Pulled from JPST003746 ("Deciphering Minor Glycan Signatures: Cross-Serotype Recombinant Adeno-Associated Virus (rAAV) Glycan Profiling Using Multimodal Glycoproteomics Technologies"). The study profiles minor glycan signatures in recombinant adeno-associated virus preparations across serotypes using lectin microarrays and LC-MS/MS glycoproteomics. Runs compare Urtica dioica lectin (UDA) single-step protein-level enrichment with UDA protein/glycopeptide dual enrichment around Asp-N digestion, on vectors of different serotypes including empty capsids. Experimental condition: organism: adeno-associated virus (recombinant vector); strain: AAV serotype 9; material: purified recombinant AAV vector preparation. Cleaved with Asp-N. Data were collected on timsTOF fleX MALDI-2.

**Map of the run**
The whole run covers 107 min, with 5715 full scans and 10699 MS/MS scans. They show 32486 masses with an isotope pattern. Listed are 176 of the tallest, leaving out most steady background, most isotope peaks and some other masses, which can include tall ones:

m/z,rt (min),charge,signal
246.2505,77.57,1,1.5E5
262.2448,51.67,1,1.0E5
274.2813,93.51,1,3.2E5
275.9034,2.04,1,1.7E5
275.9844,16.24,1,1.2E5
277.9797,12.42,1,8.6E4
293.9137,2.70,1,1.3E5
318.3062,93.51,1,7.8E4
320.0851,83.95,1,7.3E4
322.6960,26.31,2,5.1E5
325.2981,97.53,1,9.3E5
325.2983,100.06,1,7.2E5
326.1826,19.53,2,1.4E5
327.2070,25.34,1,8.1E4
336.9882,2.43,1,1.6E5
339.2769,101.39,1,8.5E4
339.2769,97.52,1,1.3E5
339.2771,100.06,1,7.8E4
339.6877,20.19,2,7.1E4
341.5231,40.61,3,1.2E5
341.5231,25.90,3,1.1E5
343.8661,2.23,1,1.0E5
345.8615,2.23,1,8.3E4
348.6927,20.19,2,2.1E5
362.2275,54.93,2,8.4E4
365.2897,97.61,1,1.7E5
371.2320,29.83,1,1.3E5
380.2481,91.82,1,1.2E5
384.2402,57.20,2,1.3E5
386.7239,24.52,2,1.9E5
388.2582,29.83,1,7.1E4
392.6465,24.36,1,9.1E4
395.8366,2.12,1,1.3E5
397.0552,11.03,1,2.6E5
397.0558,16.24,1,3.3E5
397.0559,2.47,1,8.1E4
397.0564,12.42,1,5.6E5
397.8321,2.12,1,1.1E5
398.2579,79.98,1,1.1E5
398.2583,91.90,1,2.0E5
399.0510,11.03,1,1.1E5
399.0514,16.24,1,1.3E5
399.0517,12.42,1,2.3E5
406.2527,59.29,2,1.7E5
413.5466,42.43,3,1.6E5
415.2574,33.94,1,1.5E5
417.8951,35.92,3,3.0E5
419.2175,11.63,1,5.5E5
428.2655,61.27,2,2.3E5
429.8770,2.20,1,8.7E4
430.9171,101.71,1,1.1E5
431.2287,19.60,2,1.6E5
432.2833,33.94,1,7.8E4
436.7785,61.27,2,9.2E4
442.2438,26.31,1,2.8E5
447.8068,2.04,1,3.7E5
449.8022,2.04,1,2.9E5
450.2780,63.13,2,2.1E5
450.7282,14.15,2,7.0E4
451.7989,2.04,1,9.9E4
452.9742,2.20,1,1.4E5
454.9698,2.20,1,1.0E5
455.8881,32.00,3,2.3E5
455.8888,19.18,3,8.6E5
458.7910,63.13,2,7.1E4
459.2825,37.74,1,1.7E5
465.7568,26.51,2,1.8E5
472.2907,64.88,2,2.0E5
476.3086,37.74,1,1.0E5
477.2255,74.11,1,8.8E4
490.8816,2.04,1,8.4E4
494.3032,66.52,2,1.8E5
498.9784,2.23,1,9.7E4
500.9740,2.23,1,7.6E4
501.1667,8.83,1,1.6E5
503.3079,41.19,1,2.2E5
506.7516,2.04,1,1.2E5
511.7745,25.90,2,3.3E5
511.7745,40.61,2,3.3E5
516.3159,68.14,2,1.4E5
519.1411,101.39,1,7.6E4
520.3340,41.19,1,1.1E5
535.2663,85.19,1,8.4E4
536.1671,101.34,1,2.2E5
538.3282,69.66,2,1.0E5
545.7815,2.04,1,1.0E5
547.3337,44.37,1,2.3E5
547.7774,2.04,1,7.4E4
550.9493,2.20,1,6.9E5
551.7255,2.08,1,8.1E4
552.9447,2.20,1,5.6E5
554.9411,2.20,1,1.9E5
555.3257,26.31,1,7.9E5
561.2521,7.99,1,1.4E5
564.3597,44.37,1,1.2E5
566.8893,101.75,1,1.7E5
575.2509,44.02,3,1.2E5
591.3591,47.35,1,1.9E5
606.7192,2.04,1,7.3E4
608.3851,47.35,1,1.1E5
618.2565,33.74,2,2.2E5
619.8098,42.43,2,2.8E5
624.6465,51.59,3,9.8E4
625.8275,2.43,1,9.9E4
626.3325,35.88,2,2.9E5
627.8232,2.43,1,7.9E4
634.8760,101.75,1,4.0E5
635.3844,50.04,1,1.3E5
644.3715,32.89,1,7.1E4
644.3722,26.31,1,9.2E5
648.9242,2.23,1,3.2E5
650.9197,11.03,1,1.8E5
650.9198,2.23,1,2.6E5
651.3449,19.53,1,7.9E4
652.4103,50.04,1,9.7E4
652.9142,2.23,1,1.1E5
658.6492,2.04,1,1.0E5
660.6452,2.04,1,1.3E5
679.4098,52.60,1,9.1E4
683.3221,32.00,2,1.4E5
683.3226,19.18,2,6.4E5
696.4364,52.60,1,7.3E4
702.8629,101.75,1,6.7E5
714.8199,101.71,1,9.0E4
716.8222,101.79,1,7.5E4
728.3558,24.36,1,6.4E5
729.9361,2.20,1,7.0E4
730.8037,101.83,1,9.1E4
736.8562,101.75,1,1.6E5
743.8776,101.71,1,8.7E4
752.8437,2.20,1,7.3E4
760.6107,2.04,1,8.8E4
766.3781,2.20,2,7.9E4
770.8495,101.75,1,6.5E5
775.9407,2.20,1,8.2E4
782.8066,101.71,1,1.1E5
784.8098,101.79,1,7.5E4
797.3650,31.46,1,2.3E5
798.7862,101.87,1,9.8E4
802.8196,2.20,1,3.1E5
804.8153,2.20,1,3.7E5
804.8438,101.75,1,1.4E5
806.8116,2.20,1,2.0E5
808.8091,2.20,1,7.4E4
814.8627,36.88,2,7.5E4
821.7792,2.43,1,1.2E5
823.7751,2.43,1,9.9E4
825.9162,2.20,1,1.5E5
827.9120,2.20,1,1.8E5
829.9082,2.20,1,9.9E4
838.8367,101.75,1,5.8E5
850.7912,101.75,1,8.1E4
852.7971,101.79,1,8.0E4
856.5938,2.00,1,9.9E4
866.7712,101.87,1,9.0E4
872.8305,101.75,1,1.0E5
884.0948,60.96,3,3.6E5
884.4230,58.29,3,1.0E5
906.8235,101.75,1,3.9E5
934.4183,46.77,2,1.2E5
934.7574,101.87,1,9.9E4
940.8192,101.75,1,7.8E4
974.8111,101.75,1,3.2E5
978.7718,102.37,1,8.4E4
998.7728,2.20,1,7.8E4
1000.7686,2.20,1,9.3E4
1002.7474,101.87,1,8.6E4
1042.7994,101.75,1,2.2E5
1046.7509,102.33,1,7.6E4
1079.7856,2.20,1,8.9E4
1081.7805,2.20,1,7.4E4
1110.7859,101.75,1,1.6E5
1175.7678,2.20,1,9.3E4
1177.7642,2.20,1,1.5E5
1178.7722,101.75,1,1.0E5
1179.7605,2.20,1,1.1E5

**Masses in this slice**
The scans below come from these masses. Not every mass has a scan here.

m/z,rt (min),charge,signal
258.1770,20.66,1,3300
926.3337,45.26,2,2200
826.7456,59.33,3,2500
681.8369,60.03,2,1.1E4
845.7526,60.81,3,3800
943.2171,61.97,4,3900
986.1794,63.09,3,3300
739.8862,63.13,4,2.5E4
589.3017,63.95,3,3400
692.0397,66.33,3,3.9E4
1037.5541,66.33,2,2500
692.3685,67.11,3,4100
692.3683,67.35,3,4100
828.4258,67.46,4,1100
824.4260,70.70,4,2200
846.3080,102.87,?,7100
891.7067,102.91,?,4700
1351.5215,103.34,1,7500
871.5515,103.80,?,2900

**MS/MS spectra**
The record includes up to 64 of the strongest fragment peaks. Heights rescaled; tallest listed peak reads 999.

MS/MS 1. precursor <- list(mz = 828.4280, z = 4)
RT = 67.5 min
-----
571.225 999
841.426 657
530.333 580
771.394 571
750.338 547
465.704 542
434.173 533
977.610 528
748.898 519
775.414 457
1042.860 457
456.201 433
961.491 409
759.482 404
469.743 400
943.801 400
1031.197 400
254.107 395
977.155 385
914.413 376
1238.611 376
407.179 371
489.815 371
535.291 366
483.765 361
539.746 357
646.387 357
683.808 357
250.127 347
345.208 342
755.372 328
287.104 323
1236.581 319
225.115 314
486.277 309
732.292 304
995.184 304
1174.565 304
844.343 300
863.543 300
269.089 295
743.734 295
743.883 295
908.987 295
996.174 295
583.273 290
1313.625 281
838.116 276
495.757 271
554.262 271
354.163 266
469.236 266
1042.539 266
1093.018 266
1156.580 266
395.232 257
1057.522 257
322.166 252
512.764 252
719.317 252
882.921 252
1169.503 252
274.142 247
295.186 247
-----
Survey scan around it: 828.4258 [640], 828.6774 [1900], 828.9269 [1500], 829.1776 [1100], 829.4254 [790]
Possible sequences:
#1 DGNFHPSPLM(ox)GGFGMKHPPPQILIKNTPVPA (45%)
#2 DGNFHPSPLMGGFGM(ox)KHPPPQILIKNTPVPA (10%)
Localization is not certain.
Labelled peaks, assuming the first: b3-H2O 269.089, b3 287.104, b4 434.173, b5 571.225, b11 1169.503, b23²⁺ 1236.581

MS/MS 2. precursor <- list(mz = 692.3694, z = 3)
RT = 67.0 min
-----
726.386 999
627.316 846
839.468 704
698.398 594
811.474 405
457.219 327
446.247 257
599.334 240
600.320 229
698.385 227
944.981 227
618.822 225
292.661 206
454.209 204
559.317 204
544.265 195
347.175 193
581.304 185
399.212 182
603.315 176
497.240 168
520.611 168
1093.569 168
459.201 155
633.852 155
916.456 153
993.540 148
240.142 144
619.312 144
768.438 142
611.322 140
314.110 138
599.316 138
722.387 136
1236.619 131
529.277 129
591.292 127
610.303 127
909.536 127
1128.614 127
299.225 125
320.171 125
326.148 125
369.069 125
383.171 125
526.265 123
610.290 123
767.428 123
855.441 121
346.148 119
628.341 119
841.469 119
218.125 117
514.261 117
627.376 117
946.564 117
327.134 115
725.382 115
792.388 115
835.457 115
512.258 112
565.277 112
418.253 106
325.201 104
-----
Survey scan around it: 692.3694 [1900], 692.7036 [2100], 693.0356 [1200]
Possible sequences:
#1 DNARGLVLPGYKYLGPGN(deam)GL (90%)
Labelled peaks: b4 457.219, b6-NH3 610.290, y12-NH3²⁺ 610.303, y12²⁺ 618.822, b6 627.316, b12-H2O²⁺ 633.852, int(PGYKYL) 722.387, b7 726.386, a8 811.474, b8 839.468, b10 993.540, y12 1236.619

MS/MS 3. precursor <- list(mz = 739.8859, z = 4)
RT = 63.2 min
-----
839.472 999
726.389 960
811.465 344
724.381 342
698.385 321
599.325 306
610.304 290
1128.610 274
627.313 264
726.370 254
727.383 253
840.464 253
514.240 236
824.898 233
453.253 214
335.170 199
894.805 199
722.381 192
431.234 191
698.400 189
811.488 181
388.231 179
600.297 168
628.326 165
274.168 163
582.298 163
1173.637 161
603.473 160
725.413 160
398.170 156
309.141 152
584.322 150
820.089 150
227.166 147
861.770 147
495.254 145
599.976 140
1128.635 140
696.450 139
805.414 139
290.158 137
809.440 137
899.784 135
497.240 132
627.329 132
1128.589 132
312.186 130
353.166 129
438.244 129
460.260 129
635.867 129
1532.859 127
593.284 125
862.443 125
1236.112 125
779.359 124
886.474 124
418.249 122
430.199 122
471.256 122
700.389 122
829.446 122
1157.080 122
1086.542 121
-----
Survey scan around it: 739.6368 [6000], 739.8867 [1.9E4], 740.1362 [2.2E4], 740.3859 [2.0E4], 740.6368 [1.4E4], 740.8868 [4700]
Compared with scan 2, the neutral mass is about 881.43 Da heavier. Recurring here: that scan's b6, b7 and b8.
Possible sequences:
#1 DNARGLVLPGYKYLGPGN(deam)GLDKGEPVNAA (70%)
#2 DNARGLVLPGYKYLGPGNGLDKGEPVNAA isolated at M+1 (5%)
Either deamidation, or the instrument picked a heavier isotope.
Labelled peaks, assuming the first: b9-NH3²⁺ 460.260, y5 471.256, b5 514.240, y6-H2O 582.298, y12²⁺ 593.284, a6 599.325, y6 600.297, b6-NH3 610.304, b6 627.313, int(PGYKYL) 722.381, b13²⁺ 724.381, b7 726.389, b15²⁺ 809.440, b8 839.472, b25³⁺ 861.770, b17²⁺ 886.474, b26³⁺ 894.805, b21²⁺ 1086.542, y23-NH3²⁺ 1157.080

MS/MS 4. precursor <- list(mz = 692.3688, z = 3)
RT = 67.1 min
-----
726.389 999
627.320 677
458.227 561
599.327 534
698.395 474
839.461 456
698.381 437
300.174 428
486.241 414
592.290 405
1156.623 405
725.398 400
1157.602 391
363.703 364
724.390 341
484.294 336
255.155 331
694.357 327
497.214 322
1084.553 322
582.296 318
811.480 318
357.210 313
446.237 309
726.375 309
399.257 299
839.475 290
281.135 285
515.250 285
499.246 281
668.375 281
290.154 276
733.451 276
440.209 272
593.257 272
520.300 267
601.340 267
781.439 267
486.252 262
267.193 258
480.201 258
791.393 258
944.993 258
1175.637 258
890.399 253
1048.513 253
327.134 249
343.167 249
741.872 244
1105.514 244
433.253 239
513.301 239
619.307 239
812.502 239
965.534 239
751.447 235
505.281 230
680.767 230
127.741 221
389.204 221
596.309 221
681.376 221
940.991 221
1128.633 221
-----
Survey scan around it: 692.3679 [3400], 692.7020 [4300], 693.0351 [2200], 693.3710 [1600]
The same precursor as scan 2 and at about the same time. The peaks in common include scan 2's b6, b7 and b8.
Possible sequences:
#1 DNARGLVLPGYKYLGPGN(deam)GL (85%)
Labelled peaks: int(GPGN(deam)) 327.134, b7²⁺ 363.703, y5 458.227, b5-NH3 497.214, y6 515.250, a6 599.327, b6 627.320, a7 698.395, b13²⁺ 724.390, b7 726.389, y15²⁺ 781.439, y8 791.393, a8 811.480, b8 839.475, b11 1156.623

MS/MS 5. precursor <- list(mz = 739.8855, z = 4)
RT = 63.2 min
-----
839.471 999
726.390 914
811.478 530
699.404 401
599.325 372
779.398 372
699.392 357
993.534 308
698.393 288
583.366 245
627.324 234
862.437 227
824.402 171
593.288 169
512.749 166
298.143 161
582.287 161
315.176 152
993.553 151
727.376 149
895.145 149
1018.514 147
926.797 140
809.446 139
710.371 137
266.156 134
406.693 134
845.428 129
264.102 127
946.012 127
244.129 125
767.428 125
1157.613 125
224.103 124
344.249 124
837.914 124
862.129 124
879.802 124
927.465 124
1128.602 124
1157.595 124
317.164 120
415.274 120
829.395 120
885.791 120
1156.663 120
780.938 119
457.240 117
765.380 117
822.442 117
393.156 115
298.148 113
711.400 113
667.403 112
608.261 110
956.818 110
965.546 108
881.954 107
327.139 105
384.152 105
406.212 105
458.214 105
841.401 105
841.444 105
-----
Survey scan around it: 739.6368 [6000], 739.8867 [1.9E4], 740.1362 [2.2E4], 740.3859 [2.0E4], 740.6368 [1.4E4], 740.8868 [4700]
Relative to scan 2, this peptide measures about 881.43 Da heavier. Recurring here: that scan's b6, b7, b8 and b10.
Possible sequences:
#1 DNARGLVLPGYKYLGPGN(deam)GLDKGEPVNAA (75%)
#2 DNARGLVLPGYKYLGPGNGLDKGEPVN(deam)AA (5%)
Labelled peaks, assuming the first: y6-H2O 582.287, y12²⁺ 593.288, a6 599.325, b6 627.324, a7 698.393, b7 726.390, b14²⁺ 780.938, b15²⁺ 809.446, a8 811.478, b8-NH3 822.442, b8 839.471, b10 993.553

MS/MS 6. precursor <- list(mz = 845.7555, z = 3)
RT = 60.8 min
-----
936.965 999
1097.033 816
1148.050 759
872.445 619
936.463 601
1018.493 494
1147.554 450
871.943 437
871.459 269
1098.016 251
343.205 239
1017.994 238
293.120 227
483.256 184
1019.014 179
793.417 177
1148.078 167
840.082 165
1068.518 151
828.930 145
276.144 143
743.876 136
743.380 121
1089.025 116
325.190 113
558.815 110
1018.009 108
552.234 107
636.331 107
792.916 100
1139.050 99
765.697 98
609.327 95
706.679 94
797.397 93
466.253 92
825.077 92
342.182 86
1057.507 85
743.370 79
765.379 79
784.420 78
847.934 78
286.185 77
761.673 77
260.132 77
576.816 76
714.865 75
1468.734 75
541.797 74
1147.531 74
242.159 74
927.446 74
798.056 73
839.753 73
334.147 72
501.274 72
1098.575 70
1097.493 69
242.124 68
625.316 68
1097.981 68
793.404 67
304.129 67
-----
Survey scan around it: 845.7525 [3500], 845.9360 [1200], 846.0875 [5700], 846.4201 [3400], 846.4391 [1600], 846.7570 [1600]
Possible sequences:
#1 GALTGTYESAVGNAESRYVLTGRY (90%)
Labelled peaks: b4-H2O 325.190, b6-H2O 483.256, y5 609.327, y12²⁺ 714.865, y13²⁺ 743.380, y13²⁺ M+1 743.876, y14²⁺ 792.916, y14²⁺ M+1 793.417, p-H2O³⁺ 839.753, p-NH3³⁺ 840.082, y7 871.459, y16²⁺ 871.943, y16²⁺ M+1 872.445, y17²⁺ 936.463, y17²⁺ M+1 936.965, y18²⁺ 1017.994, y18²⁺ M+1 1018.493, y19²⁺ 1068.518, y20²⁺ 1097.033, y21-NH3²⁺ 1139.050, y21²⁺ 1147.554, y21²⁺ M+1 1148.050, y13-NH3 1468.734

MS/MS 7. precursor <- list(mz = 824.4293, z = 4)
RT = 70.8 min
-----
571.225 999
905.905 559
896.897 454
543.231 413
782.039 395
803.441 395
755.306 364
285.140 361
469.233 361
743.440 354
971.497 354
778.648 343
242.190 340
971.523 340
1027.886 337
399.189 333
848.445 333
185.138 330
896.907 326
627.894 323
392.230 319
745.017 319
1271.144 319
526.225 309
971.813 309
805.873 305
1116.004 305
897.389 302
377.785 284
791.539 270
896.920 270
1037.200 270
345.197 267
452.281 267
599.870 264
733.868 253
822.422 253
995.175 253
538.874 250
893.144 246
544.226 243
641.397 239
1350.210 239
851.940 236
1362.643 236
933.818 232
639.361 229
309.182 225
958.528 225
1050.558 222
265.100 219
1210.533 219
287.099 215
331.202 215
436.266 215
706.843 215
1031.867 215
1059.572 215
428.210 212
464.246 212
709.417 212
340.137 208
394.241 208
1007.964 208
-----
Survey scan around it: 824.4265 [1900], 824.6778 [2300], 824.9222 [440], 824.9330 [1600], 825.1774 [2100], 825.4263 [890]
Possible sequences:
#1 DGNFHPSPLMGGFGMKHPPPQILIKNTPVPA (60%)
Labelled peaks: b3 287.099, a5 543.231, b5 571.225, b7 755.306, b17-H2O²⁺ 896.907, b17-NH3²⁺ 897.389, b17²⁺ 905.905, b27³⁺ 971.497, b12 1210.533

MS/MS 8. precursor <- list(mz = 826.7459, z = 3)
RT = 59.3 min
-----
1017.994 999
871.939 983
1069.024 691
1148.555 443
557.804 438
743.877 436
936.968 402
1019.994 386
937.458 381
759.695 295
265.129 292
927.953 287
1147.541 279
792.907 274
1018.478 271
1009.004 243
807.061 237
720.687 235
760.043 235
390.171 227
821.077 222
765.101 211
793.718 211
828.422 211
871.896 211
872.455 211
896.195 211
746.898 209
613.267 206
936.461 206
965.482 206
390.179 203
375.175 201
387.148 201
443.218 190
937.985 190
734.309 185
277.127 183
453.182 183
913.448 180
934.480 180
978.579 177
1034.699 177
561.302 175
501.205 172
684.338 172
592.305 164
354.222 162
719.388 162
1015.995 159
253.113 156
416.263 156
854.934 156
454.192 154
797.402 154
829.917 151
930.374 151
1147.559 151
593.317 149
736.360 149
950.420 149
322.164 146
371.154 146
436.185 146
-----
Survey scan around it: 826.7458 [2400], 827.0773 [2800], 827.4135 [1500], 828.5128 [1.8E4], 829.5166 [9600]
Compared with scan 6, this peptide measures about 57.03 Da lighter. The peaks in common include that scan's y14²⁺, y16²⁺, y17²⁺, y18²⁺ and y21²⁺.
Possible sequences:
#1 ALTGTYESAVGNAESRYVLTGRY (90%)
Labelled peaks: y9²⁺ 557.804, y5-NH3 592.305, b7 736.360, y14²⁺ 792.907, p-NH3³⁺ 821.077, y15²⁺ 828.422, y16²⁺ 871.939, y17-NH3²⁺ 927.953, y17²⁺ 936.461, y17²⁺ M+1 936.968, y18-H2O²⁺ 1009.004, y18²⁺ 1017.994, b12-NH3 1147.541, y21²⁺ 1147.559

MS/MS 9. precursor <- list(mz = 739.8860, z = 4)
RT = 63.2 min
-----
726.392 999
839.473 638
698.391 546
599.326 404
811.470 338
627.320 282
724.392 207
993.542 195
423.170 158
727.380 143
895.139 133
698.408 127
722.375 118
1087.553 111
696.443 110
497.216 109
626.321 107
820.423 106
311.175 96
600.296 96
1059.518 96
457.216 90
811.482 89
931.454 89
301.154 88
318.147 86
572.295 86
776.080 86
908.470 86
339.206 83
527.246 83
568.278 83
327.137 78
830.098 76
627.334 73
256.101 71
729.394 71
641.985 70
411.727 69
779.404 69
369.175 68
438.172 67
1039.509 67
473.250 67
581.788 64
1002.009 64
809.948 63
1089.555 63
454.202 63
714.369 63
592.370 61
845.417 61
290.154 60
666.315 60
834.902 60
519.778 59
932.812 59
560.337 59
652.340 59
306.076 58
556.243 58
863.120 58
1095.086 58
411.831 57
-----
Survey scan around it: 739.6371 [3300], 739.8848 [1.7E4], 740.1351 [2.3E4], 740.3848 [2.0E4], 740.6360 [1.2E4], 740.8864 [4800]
Against scan 2, the neutral mass is about 881.43 Da heavier. Shared peaks include that scan's b4, b6, b7, b8 and b10. Moved by the same mass, divided by the ion's charge: that scan's y12²⁺ to 1059.518 (y21²⁺ here).
Possible sequences:
#1 DNARGLVLPGYKYLGPGN(deam)GLDKGEPVNAA (80%)
#2 DNARGLVLPGYKYLGPGNGLDKGEPVNAA isolated at M+1 (5%)
Either deamidation, or the instrument picked a heavier isotope.
Labelled peaks, assuming the first: int(PGY) 318.147, b8-NH3²⁺ 411.727, b4 457.216, b5-NH3 497.216, a6 599.326, y6 600.296, b6 627.320, a7 698.391, b13²⁺ 724.392, b7 726.392, a8 811.482, b8 839.473, b27³⁺ 932.812, b10 993.542, y20-H2O²⁺ 1002.009, y21²⁺ 1059.518

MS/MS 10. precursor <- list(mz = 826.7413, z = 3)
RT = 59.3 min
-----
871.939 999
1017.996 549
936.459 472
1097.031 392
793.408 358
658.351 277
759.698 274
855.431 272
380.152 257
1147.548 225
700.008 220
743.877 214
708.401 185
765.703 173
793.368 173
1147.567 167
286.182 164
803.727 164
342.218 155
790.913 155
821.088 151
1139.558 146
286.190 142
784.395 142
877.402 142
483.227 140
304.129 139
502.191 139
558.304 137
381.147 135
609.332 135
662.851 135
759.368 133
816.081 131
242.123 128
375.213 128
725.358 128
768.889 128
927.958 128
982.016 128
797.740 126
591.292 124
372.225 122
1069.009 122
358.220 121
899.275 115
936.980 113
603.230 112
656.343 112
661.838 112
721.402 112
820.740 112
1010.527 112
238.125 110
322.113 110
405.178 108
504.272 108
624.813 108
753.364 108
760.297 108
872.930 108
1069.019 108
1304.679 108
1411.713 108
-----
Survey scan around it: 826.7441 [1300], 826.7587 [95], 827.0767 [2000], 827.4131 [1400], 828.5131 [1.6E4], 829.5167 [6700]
The same precursor as scan 8 and at about the same time. The peaks in common include that scan's y16²⁺, y17²⁺, y18²⁺ and y21²⁺.
Possible sequences:
#1 ALTGTYESAVGNAESRYVLTGRY (90%)
Labelled peaks: y5 609.332, y6 708.401, y14-NH3²⁺ 784.395, p-H2O³⁺ 820.740, y16²⁺ 871.939, b17-NH3²⁺ 877.402, y17-NH3²⁺ 927.958, y17²⁺ 936.459, y8-NH3 1010.527, y18²⁺ 1017.996, y20²⁺ 1097.031, y21²⁺ 1147.548

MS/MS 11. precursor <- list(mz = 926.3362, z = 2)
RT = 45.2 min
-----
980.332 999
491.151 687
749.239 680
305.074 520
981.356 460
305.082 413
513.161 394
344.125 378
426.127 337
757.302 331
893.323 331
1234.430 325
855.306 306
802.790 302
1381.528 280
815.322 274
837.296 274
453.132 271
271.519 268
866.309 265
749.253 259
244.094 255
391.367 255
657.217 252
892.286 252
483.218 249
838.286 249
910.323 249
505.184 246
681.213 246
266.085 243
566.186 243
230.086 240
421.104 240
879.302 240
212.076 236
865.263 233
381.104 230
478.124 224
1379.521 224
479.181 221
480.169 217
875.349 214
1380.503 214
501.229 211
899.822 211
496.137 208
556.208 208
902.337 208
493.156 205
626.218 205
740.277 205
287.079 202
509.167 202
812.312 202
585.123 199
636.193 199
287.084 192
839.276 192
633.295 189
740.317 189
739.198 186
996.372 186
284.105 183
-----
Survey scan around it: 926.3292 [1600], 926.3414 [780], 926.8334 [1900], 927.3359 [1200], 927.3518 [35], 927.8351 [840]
Possible sequences:
#1 DNNEGADGVGSSSGNWHC[+45.9877] (90%)
Labelled peaks: int(GAD) 244.094, y2 305.074, b3 344.125, y3 491.151, b5-NH3 513.161, y12²⁺ 626.218, y6 749.253, y16-H2O²⁺ 802.790, b9-NH3 855.306, y9 980.332, y12-NH3 1234.430, y14 1379.521

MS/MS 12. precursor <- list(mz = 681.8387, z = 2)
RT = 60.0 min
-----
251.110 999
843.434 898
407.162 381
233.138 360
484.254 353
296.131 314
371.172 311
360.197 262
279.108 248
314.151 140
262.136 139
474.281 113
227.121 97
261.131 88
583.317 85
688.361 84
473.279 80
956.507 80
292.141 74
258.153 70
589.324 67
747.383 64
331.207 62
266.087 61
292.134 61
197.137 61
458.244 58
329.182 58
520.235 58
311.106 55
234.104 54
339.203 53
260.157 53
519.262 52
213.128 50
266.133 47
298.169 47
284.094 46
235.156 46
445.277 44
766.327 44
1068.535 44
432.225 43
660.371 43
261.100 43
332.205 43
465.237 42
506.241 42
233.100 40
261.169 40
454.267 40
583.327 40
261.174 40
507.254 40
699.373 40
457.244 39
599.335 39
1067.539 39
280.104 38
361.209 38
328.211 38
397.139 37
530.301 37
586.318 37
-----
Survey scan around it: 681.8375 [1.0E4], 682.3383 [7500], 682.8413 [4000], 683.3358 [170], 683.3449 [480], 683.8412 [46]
Possible sequences:
#1 DYQLPYVLGSAH (99%)
Labelled peaks: y3-H2O 296.131, y3 314.151, int(LGSA) 329.182, int(QLP) 339.203, y4 371.172, b3 407.162, int(LPYV) 473.279, y5 484.254, b4 520.235, int(PYVLG) 530.301, y6 583.317, y8 843.434, y9 956.507, y10-NH3 1067.539, y10-NH3 M+1 1068.535

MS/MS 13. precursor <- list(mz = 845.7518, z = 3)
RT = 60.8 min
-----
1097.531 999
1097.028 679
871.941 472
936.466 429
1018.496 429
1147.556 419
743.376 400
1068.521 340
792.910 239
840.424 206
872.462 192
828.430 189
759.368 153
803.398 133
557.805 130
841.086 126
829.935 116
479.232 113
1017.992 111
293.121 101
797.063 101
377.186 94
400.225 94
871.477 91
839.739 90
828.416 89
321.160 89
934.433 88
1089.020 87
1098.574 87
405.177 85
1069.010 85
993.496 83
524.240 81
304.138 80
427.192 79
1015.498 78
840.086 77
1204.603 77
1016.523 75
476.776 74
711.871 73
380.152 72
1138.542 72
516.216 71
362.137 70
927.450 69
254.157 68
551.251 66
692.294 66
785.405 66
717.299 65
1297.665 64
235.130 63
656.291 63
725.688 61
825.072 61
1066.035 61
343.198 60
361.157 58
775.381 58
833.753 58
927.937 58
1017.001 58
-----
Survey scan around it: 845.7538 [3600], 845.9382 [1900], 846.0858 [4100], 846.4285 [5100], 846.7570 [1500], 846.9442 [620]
Same precursor as scan 6 and at about the same time. Recurring here: scan 6's y13²⁺, y14²⁺, y16²⁺, y17²⁺, y18²⁺, y19²⁺, y20²⁺ and y21²⁺.
Possible sequences:
#1 GALTGTYESAVGNAESRYVLTGRY (90%)
Labelled peaks: y2-NH3 321.160, b4 343.198, b5 400.225, y9²⁺ 557.805, y13²⁺ 743.376, y14²⁺ 792.910, y15²⁺ 828.430, p-NH3³⁺ 840.086, p-NH3³⁺ M+1 840.424, y7 871.477, y16²⁺ 871.941, y17-H2O²⁺ 927.450, y17²⁺ 936.466, y18²⁺ 1017.992, y19²⁺ 1068.521, y20²⁺ 1097.028, y20²⁺ M+1 1097.531, y21-H2O²⁺ 1138.542, y21²⁺ 1147.556, y11-NH3 1297.665

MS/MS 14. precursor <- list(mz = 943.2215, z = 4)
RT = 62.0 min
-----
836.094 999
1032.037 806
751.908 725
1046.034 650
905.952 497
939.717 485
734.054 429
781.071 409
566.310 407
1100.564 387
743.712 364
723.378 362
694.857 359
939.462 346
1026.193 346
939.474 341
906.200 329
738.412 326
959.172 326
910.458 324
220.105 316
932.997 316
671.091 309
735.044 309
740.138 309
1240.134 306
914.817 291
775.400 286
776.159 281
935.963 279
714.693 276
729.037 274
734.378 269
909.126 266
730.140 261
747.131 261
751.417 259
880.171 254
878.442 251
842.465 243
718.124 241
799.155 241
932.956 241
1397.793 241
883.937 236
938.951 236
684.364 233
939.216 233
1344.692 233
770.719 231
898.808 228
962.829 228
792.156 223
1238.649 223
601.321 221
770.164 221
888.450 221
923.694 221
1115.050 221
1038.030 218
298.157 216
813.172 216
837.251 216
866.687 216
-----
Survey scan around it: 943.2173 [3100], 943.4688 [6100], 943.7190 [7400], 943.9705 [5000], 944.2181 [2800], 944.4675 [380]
Possible sequences:
#1 DRVITTSTRTWALPTYNNHLYKQISNSTSGGSSN (60%)
Labelled peaks: b10²⁺ 566.310, b12²⁺ 694.857, b13²⁺ 751.417, b20³⁺ 781.071, p-NH3⁴⁺ 938.951, b18²⁺ 1046.034

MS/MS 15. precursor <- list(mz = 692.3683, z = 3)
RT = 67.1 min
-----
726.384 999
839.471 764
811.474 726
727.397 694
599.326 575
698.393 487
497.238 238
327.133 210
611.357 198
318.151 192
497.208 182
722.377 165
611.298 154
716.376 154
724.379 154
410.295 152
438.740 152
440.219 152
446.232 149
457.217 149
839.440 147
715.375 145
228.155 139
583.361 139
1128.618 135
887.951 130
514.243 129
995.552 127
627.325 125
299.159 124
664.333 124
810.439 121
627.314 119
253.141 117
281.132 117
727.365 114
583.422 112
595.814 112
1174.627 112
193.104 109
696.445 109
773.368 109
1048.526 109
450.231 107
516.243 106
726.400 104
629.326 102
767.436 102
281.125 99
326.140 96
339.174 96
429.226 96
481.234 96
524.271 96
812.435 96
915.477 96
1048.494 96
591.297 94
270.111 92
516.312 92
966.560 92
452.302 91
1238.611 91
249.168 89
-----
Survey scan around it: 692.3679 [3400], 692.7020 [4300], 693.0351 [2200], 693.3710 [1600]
The same precursor as scan 4 and at about the same time. The peaks in common include scan 4's b6, b7, b8 and b13²⁺.
Possible sequences:
#1 DNARGLVLPGYKYLGPGN(deam)GL (80%)
Labelled peaks: int(PGN(deam)) 270.111, b4 457.217, b5-NH3 497.208, b5 514.243, a6 599.326, y7-NH3 611.298, b6 627.325, a7 698.393, b13-H2O²⁺ 715.375, y14-NH3²⁺ 716.376, b13²⁺ 724.379, b7 726.384, a8 811.474, b8 839.471

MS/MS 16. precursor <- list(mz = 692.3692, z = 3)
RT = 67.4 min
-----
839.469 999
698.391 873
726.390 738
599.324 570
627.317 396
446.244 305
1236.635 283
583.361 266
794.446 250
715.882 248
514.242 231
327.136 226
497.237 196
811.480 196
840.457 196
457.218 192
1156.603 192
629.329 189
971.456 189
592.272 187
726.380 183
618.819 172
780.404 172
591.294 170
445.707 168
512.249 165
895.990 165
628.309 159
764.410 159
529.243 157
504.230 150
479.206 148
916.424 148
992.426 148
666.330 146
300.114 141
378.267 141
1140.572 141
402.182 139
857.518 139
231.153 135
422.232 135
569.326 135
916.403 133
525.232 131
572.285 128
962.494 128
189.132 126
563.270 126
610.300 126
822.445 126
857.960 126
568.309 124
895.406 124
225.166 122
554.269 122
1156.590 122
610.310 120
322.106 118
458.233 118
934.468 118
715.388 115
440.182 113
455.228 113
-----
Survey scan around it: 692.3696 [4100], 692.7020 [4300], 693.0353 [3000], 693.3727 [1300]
The same precursor as scan 2 and at about the same time. Recurring here: that scan's b4, b6, b7, b8, y12 and y12²⁺.
Possible sequences:
#1 DNARGLVLPGYKYLGPGN(deam)GL (85%)
Labelled peaks: b4-NH3 440.182, int(PGYK) 446.244, int(YKY) 455.228, b4 457.218, y5 458.233, int(GYKY) 512.249, b5 514.242, a6 599.324, b6-NH3 610.300, y12²⁺ 618.819, b6 627.317, b13-H2O²⁺ 715.388, b13-NH3²⁺ 715.882, b7 726.390, a8 811.480, b8-NH3 822.445, b8 839.469, b16²⁺ 857.960, b11 1156.603, y12 1236.635

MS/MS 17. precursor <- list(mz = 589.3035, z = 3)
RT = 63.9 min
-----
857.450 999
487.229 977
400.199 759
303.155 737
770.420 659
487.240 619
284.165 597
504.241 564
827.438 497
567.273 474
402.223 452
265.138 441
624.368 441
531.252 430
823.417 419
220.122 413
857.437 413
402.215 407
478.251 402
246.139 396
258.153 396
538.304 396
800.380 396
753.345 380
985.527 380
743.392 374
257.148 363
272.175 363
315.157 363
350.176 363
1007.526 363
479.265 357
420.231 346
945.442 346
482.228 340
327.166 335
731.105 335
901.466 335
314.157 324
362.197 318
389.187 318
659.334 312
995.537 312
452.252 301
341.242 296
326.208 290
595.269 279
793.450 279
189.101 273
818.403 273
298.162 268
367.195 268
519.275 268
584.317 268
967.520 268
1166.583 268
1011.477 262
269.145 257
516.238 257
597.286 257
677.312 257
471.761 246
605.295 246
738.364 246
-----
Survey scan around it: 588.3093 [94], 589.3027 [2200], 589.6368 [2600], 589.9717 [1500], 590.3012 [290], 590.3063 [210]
Possible sequences:
#1 DTKSYWKSLGISPFH (99%)
Labelled peaks: b3-H2O 327.166, y3 400.199, int(WKS) 402.215, y4 487.229, a5 567.273, b5 595.269, y11-NH3²⁺ 659.334, y7 770.420, y8 857.450, b10 1166.583

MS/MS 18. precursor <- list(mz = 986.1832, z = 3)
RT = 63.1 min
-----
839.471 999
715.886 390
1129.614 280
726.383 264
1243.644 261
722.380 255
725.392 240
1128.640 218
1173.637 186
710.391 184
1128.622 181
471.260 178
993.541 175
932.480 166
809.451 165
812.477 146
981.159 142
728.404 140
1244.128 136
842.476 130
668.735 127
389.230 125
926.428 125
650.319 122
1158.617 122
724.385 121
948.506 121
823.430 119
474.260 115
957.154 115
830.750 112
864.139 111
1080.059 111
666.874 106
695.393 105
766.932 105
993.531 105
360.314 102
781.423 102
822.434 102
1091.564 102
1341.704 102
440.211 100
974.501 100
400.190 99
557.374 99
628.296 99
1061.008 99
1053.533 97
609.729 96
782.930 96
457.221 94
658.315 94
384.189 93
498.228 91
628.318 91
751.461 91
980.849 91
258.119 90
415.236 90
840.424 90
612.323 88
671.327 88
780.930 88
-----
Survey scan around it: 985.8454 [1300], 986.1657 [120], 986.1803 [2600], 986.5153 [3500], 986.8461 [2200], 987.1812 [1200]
Compared with scan 2, this peptide measures about 881.44 Da heavier. Shared peaks include that scan's b4, b7, b8 and b10.
Possible sequences:
#1 DNARGLVLPGYKYLGPGN(deam)GLDKGEPVNAA (60%)
#2 DNARGLVLPGYKYLGPGNGLDKGEPVNAA isolated at M+1 (30%)
Either deamidation, or the instrument picked a heavier isotope.
Labelled peaks, assuming the first: b4 457.221, y5 471.260, b13-NH3²⁺ 715.886, b13²⁺ 724.385, b7 726.383, b14²⁺ 780.930, b15²⁺ 809.451, b8-NH3 822.434, b8 839.471, b10 993.541, y11-NH3 1053.533, b24²⁺ 1243.644, b26²⁺ 1341.704

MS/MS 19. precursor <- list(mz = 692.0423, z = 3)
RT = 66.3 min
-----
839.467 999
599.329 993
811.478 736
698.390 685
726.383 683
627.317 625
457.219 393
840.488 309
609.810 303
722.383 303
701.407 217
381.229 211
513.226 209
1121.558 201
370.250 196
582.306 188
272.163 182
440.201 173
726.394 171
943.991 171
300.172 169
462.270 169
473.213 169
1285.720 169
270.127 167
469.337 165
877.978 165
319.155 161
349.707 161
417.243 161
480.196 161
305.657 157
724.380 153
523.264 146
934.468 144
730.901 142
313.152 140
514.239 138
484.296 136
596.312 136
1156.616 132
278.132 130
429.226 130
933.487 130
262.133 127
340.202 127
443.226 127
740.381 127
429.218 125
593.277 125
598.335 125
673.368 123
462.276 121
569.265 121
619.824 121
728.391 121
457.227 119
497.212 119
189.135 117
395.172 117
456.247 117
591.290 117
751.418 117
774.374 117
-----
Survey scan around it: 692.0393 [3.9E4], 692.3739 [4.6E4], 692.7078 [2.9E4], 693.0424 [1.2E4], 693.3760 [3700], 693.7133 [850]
Relative to scan 4, the neutral mass is about 0.98 Da lighter. The peaks in common include that scan's b6, b7, b8, b11 and b13²⁺.
Possible sequences:
#1 DNARGLVLPGYKYLGPGNGL (90%)
Labelled peaks: b6-NH3²⁺ 305.657, b4 457.219, int(KYLG) 462.270, b5-NH3 497.212, b5 514.239, a6 599.329, y12-NH3²⁺ 609.810, b6 627.317, b13²⁺ 724.380, b7 726.394, a8 811.478, b8 839.467, b17-NH3²⁺ 877.978, y11-NH3 1121.558, b11 1156.616

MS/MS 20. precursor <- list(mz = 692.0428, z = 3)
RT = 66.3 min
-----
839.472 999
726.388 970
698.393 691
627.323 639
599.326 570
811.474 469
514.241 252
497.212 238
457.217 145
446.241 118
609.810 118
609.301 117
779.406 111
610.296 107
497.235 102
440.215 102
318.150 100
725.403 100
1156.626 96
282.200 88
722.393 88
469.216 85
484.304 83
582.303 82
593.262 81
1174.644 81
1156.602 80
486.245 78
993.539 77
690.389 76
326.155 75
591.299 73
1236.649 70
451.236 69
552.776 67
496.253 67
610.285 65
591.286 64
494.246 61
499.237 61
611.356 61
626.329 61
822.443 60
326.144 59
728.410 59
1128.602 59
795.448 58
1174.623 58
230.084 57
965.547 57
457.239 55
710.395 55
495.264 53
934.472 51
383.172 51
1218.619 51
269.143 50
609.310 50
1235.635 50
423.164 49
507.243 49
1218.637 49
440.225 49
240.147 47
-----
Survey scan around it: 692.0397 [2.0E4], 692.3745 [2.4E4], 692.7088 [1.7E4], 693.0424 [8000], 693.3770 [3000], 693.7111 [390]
The same precursor as scan 19 and at about the same time. The peaks in common include that scan's b4, b5, b6, b7, b8 and b11.
Possible sequences:
#1 DNARGLVLPGYKYLGPGNGL (90%)
Labelled peaks: int(GPGN) 326.144, y5-NH3 440.215, int(PGYK) 446.241, y9-NH3²⁺ 451.236, b4 457.217, y5 457.239, b5-NH3 497.212, y6-NH3 497.235, b5 514.241, a6 599.326, int(PGYKY) 609.301, b6-H2O 609.310, y12-NH3²⁺ 609.810, b6-NH3 610.296, b6 627.323, a7 698.393, b7 726.388, a8 811.474, b8-NH3 822.443, b8 839.472, a10 965.547, b10 993.539, b11 1156.602, y12-NH3 1218.619, y12 1235.635

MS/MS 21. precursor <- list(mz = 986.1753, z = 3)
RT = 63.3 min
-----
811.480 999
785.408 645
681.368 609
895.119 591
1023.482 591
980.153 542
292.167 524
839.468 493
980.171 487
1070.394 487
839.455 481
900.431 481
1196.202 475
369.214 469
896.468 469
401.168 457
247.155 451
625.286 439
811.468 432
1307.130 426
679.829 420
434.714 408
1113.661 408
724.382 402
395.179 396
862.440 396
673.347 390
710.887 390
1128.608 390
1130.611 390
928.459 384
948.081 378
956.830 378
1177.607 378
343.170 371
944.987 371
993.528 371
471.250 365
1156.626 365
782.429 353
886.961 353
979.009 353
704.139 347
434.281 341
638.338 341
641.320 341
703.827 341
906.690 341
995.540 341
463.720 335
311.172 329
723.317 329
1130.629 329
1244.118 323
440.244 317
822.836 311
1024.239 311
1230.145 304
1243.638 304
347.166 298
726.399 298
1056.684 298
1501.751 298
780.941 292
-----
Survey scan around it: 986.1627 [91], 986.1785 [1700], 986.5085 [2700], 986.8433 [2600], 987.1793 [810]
Compared with scan 2, this peptide measures about 881.42 Da heavier. Recurring here: scan 2's b7, b8 and b10.
Possible sequences:
#1 DNARGLVLPGYKYLGPGN(deam)GLDKGEPVNAA (55%)
Labelled peaks: y5 471.250, b13²⁺ 724.382, b7 726.399, b14²⁺ 780.941, y8 785.408, a8 811.468, b8 839.468, y9 900.431, p-H2O³⁺ 980.171, b10 993.528, a11 1128.608, b11 1156.626, b24²⁺ 1243.638

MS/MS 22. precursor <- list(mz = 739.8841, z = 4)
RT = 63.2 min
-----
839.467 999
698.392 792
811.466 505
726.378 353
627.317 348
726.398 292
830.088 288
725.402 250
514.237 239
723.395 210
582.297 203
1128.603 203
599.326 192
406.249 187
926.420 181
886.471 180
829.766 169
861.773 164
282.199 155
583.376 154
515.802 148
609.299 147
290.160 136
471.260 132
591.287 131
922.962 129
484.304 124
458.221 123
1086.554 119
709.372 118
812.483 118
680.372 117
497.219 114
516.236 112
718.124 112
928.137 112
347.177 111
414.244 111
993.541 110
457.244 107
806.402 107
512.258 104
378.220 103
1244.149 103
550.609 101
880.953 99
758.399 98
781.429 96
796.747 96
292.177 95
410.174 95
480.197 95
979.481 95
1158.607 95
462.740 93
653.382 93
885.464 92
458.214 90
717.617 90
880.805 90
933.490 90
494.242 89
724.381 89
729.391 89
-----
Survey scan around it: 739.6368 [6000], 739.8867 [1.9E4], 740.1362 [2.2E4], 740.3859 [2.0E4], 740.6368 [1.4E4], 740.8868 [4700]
Relative to scan 2, this peptide measures about 881.42 Da heavier. The peaks in common include that scan's b6, b7, b8 and b10.
Possible sequences:
#1 DNARGLVLPGYKYLGPGN(deam)GLDKGEPVNAA (80%)
Labelled peaks: y5 471.260, b5 514.237, a6 599.326, b6-H2O 609.299, b6 627.317, a7 698.392, b13²⁺ 724.381, b7 726.398, b8 839.467, b25³⁺ 861.773, b17²⁺ 886.471, b10 993.541, b21²⁺ 1086.554

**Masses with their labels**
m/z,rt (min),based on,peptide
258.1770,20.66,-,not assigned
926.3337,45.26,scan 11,DNNEGADGVGSSSGNWHC[+45.9877]
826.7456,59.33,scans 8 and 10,ALTGTYESAVGNAESRYVLTGRY
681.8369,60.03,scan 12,DYQLPYVLGSAH
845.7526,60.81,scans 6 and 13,GALTGTYESAVGNAESRYVLTGRY
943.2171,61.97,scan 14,DRVITTSTRTWALPTYNNHLYKQISNSTSGGSSN (uncertain)
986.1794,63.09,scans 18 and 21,DNARGLVLPGYKYLGPGN(deam)GLDKGEPVNAA (uncertain)
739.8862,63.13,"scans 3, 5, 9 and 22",DNARGLVLPGYKYLGPGN(deam)GLDKGEPVNAA (uncertain)
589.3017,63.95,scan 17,DTKSYWKSLGISPFH
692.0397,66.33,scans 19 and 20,DNARGLVLPGYKYLGPGNGL
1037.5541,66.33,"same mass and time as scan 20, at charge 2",DNARGLVLPGYKYLGPGNGL
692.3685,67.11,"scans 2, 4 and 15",DNARGLVLPGYKYLGPGN(deam)GL
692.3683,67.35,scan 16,DNARGLVLPGYKYLGPGN(deam)GL
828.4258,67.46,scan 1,DGNFHPSPLM(ox)GGFGMKHPPPQILIKNTPVPA (only a guess)
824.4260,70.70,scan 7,DGNFHPSPLMGGFGMKHPPPQILIKNTPVPA (uncertain)
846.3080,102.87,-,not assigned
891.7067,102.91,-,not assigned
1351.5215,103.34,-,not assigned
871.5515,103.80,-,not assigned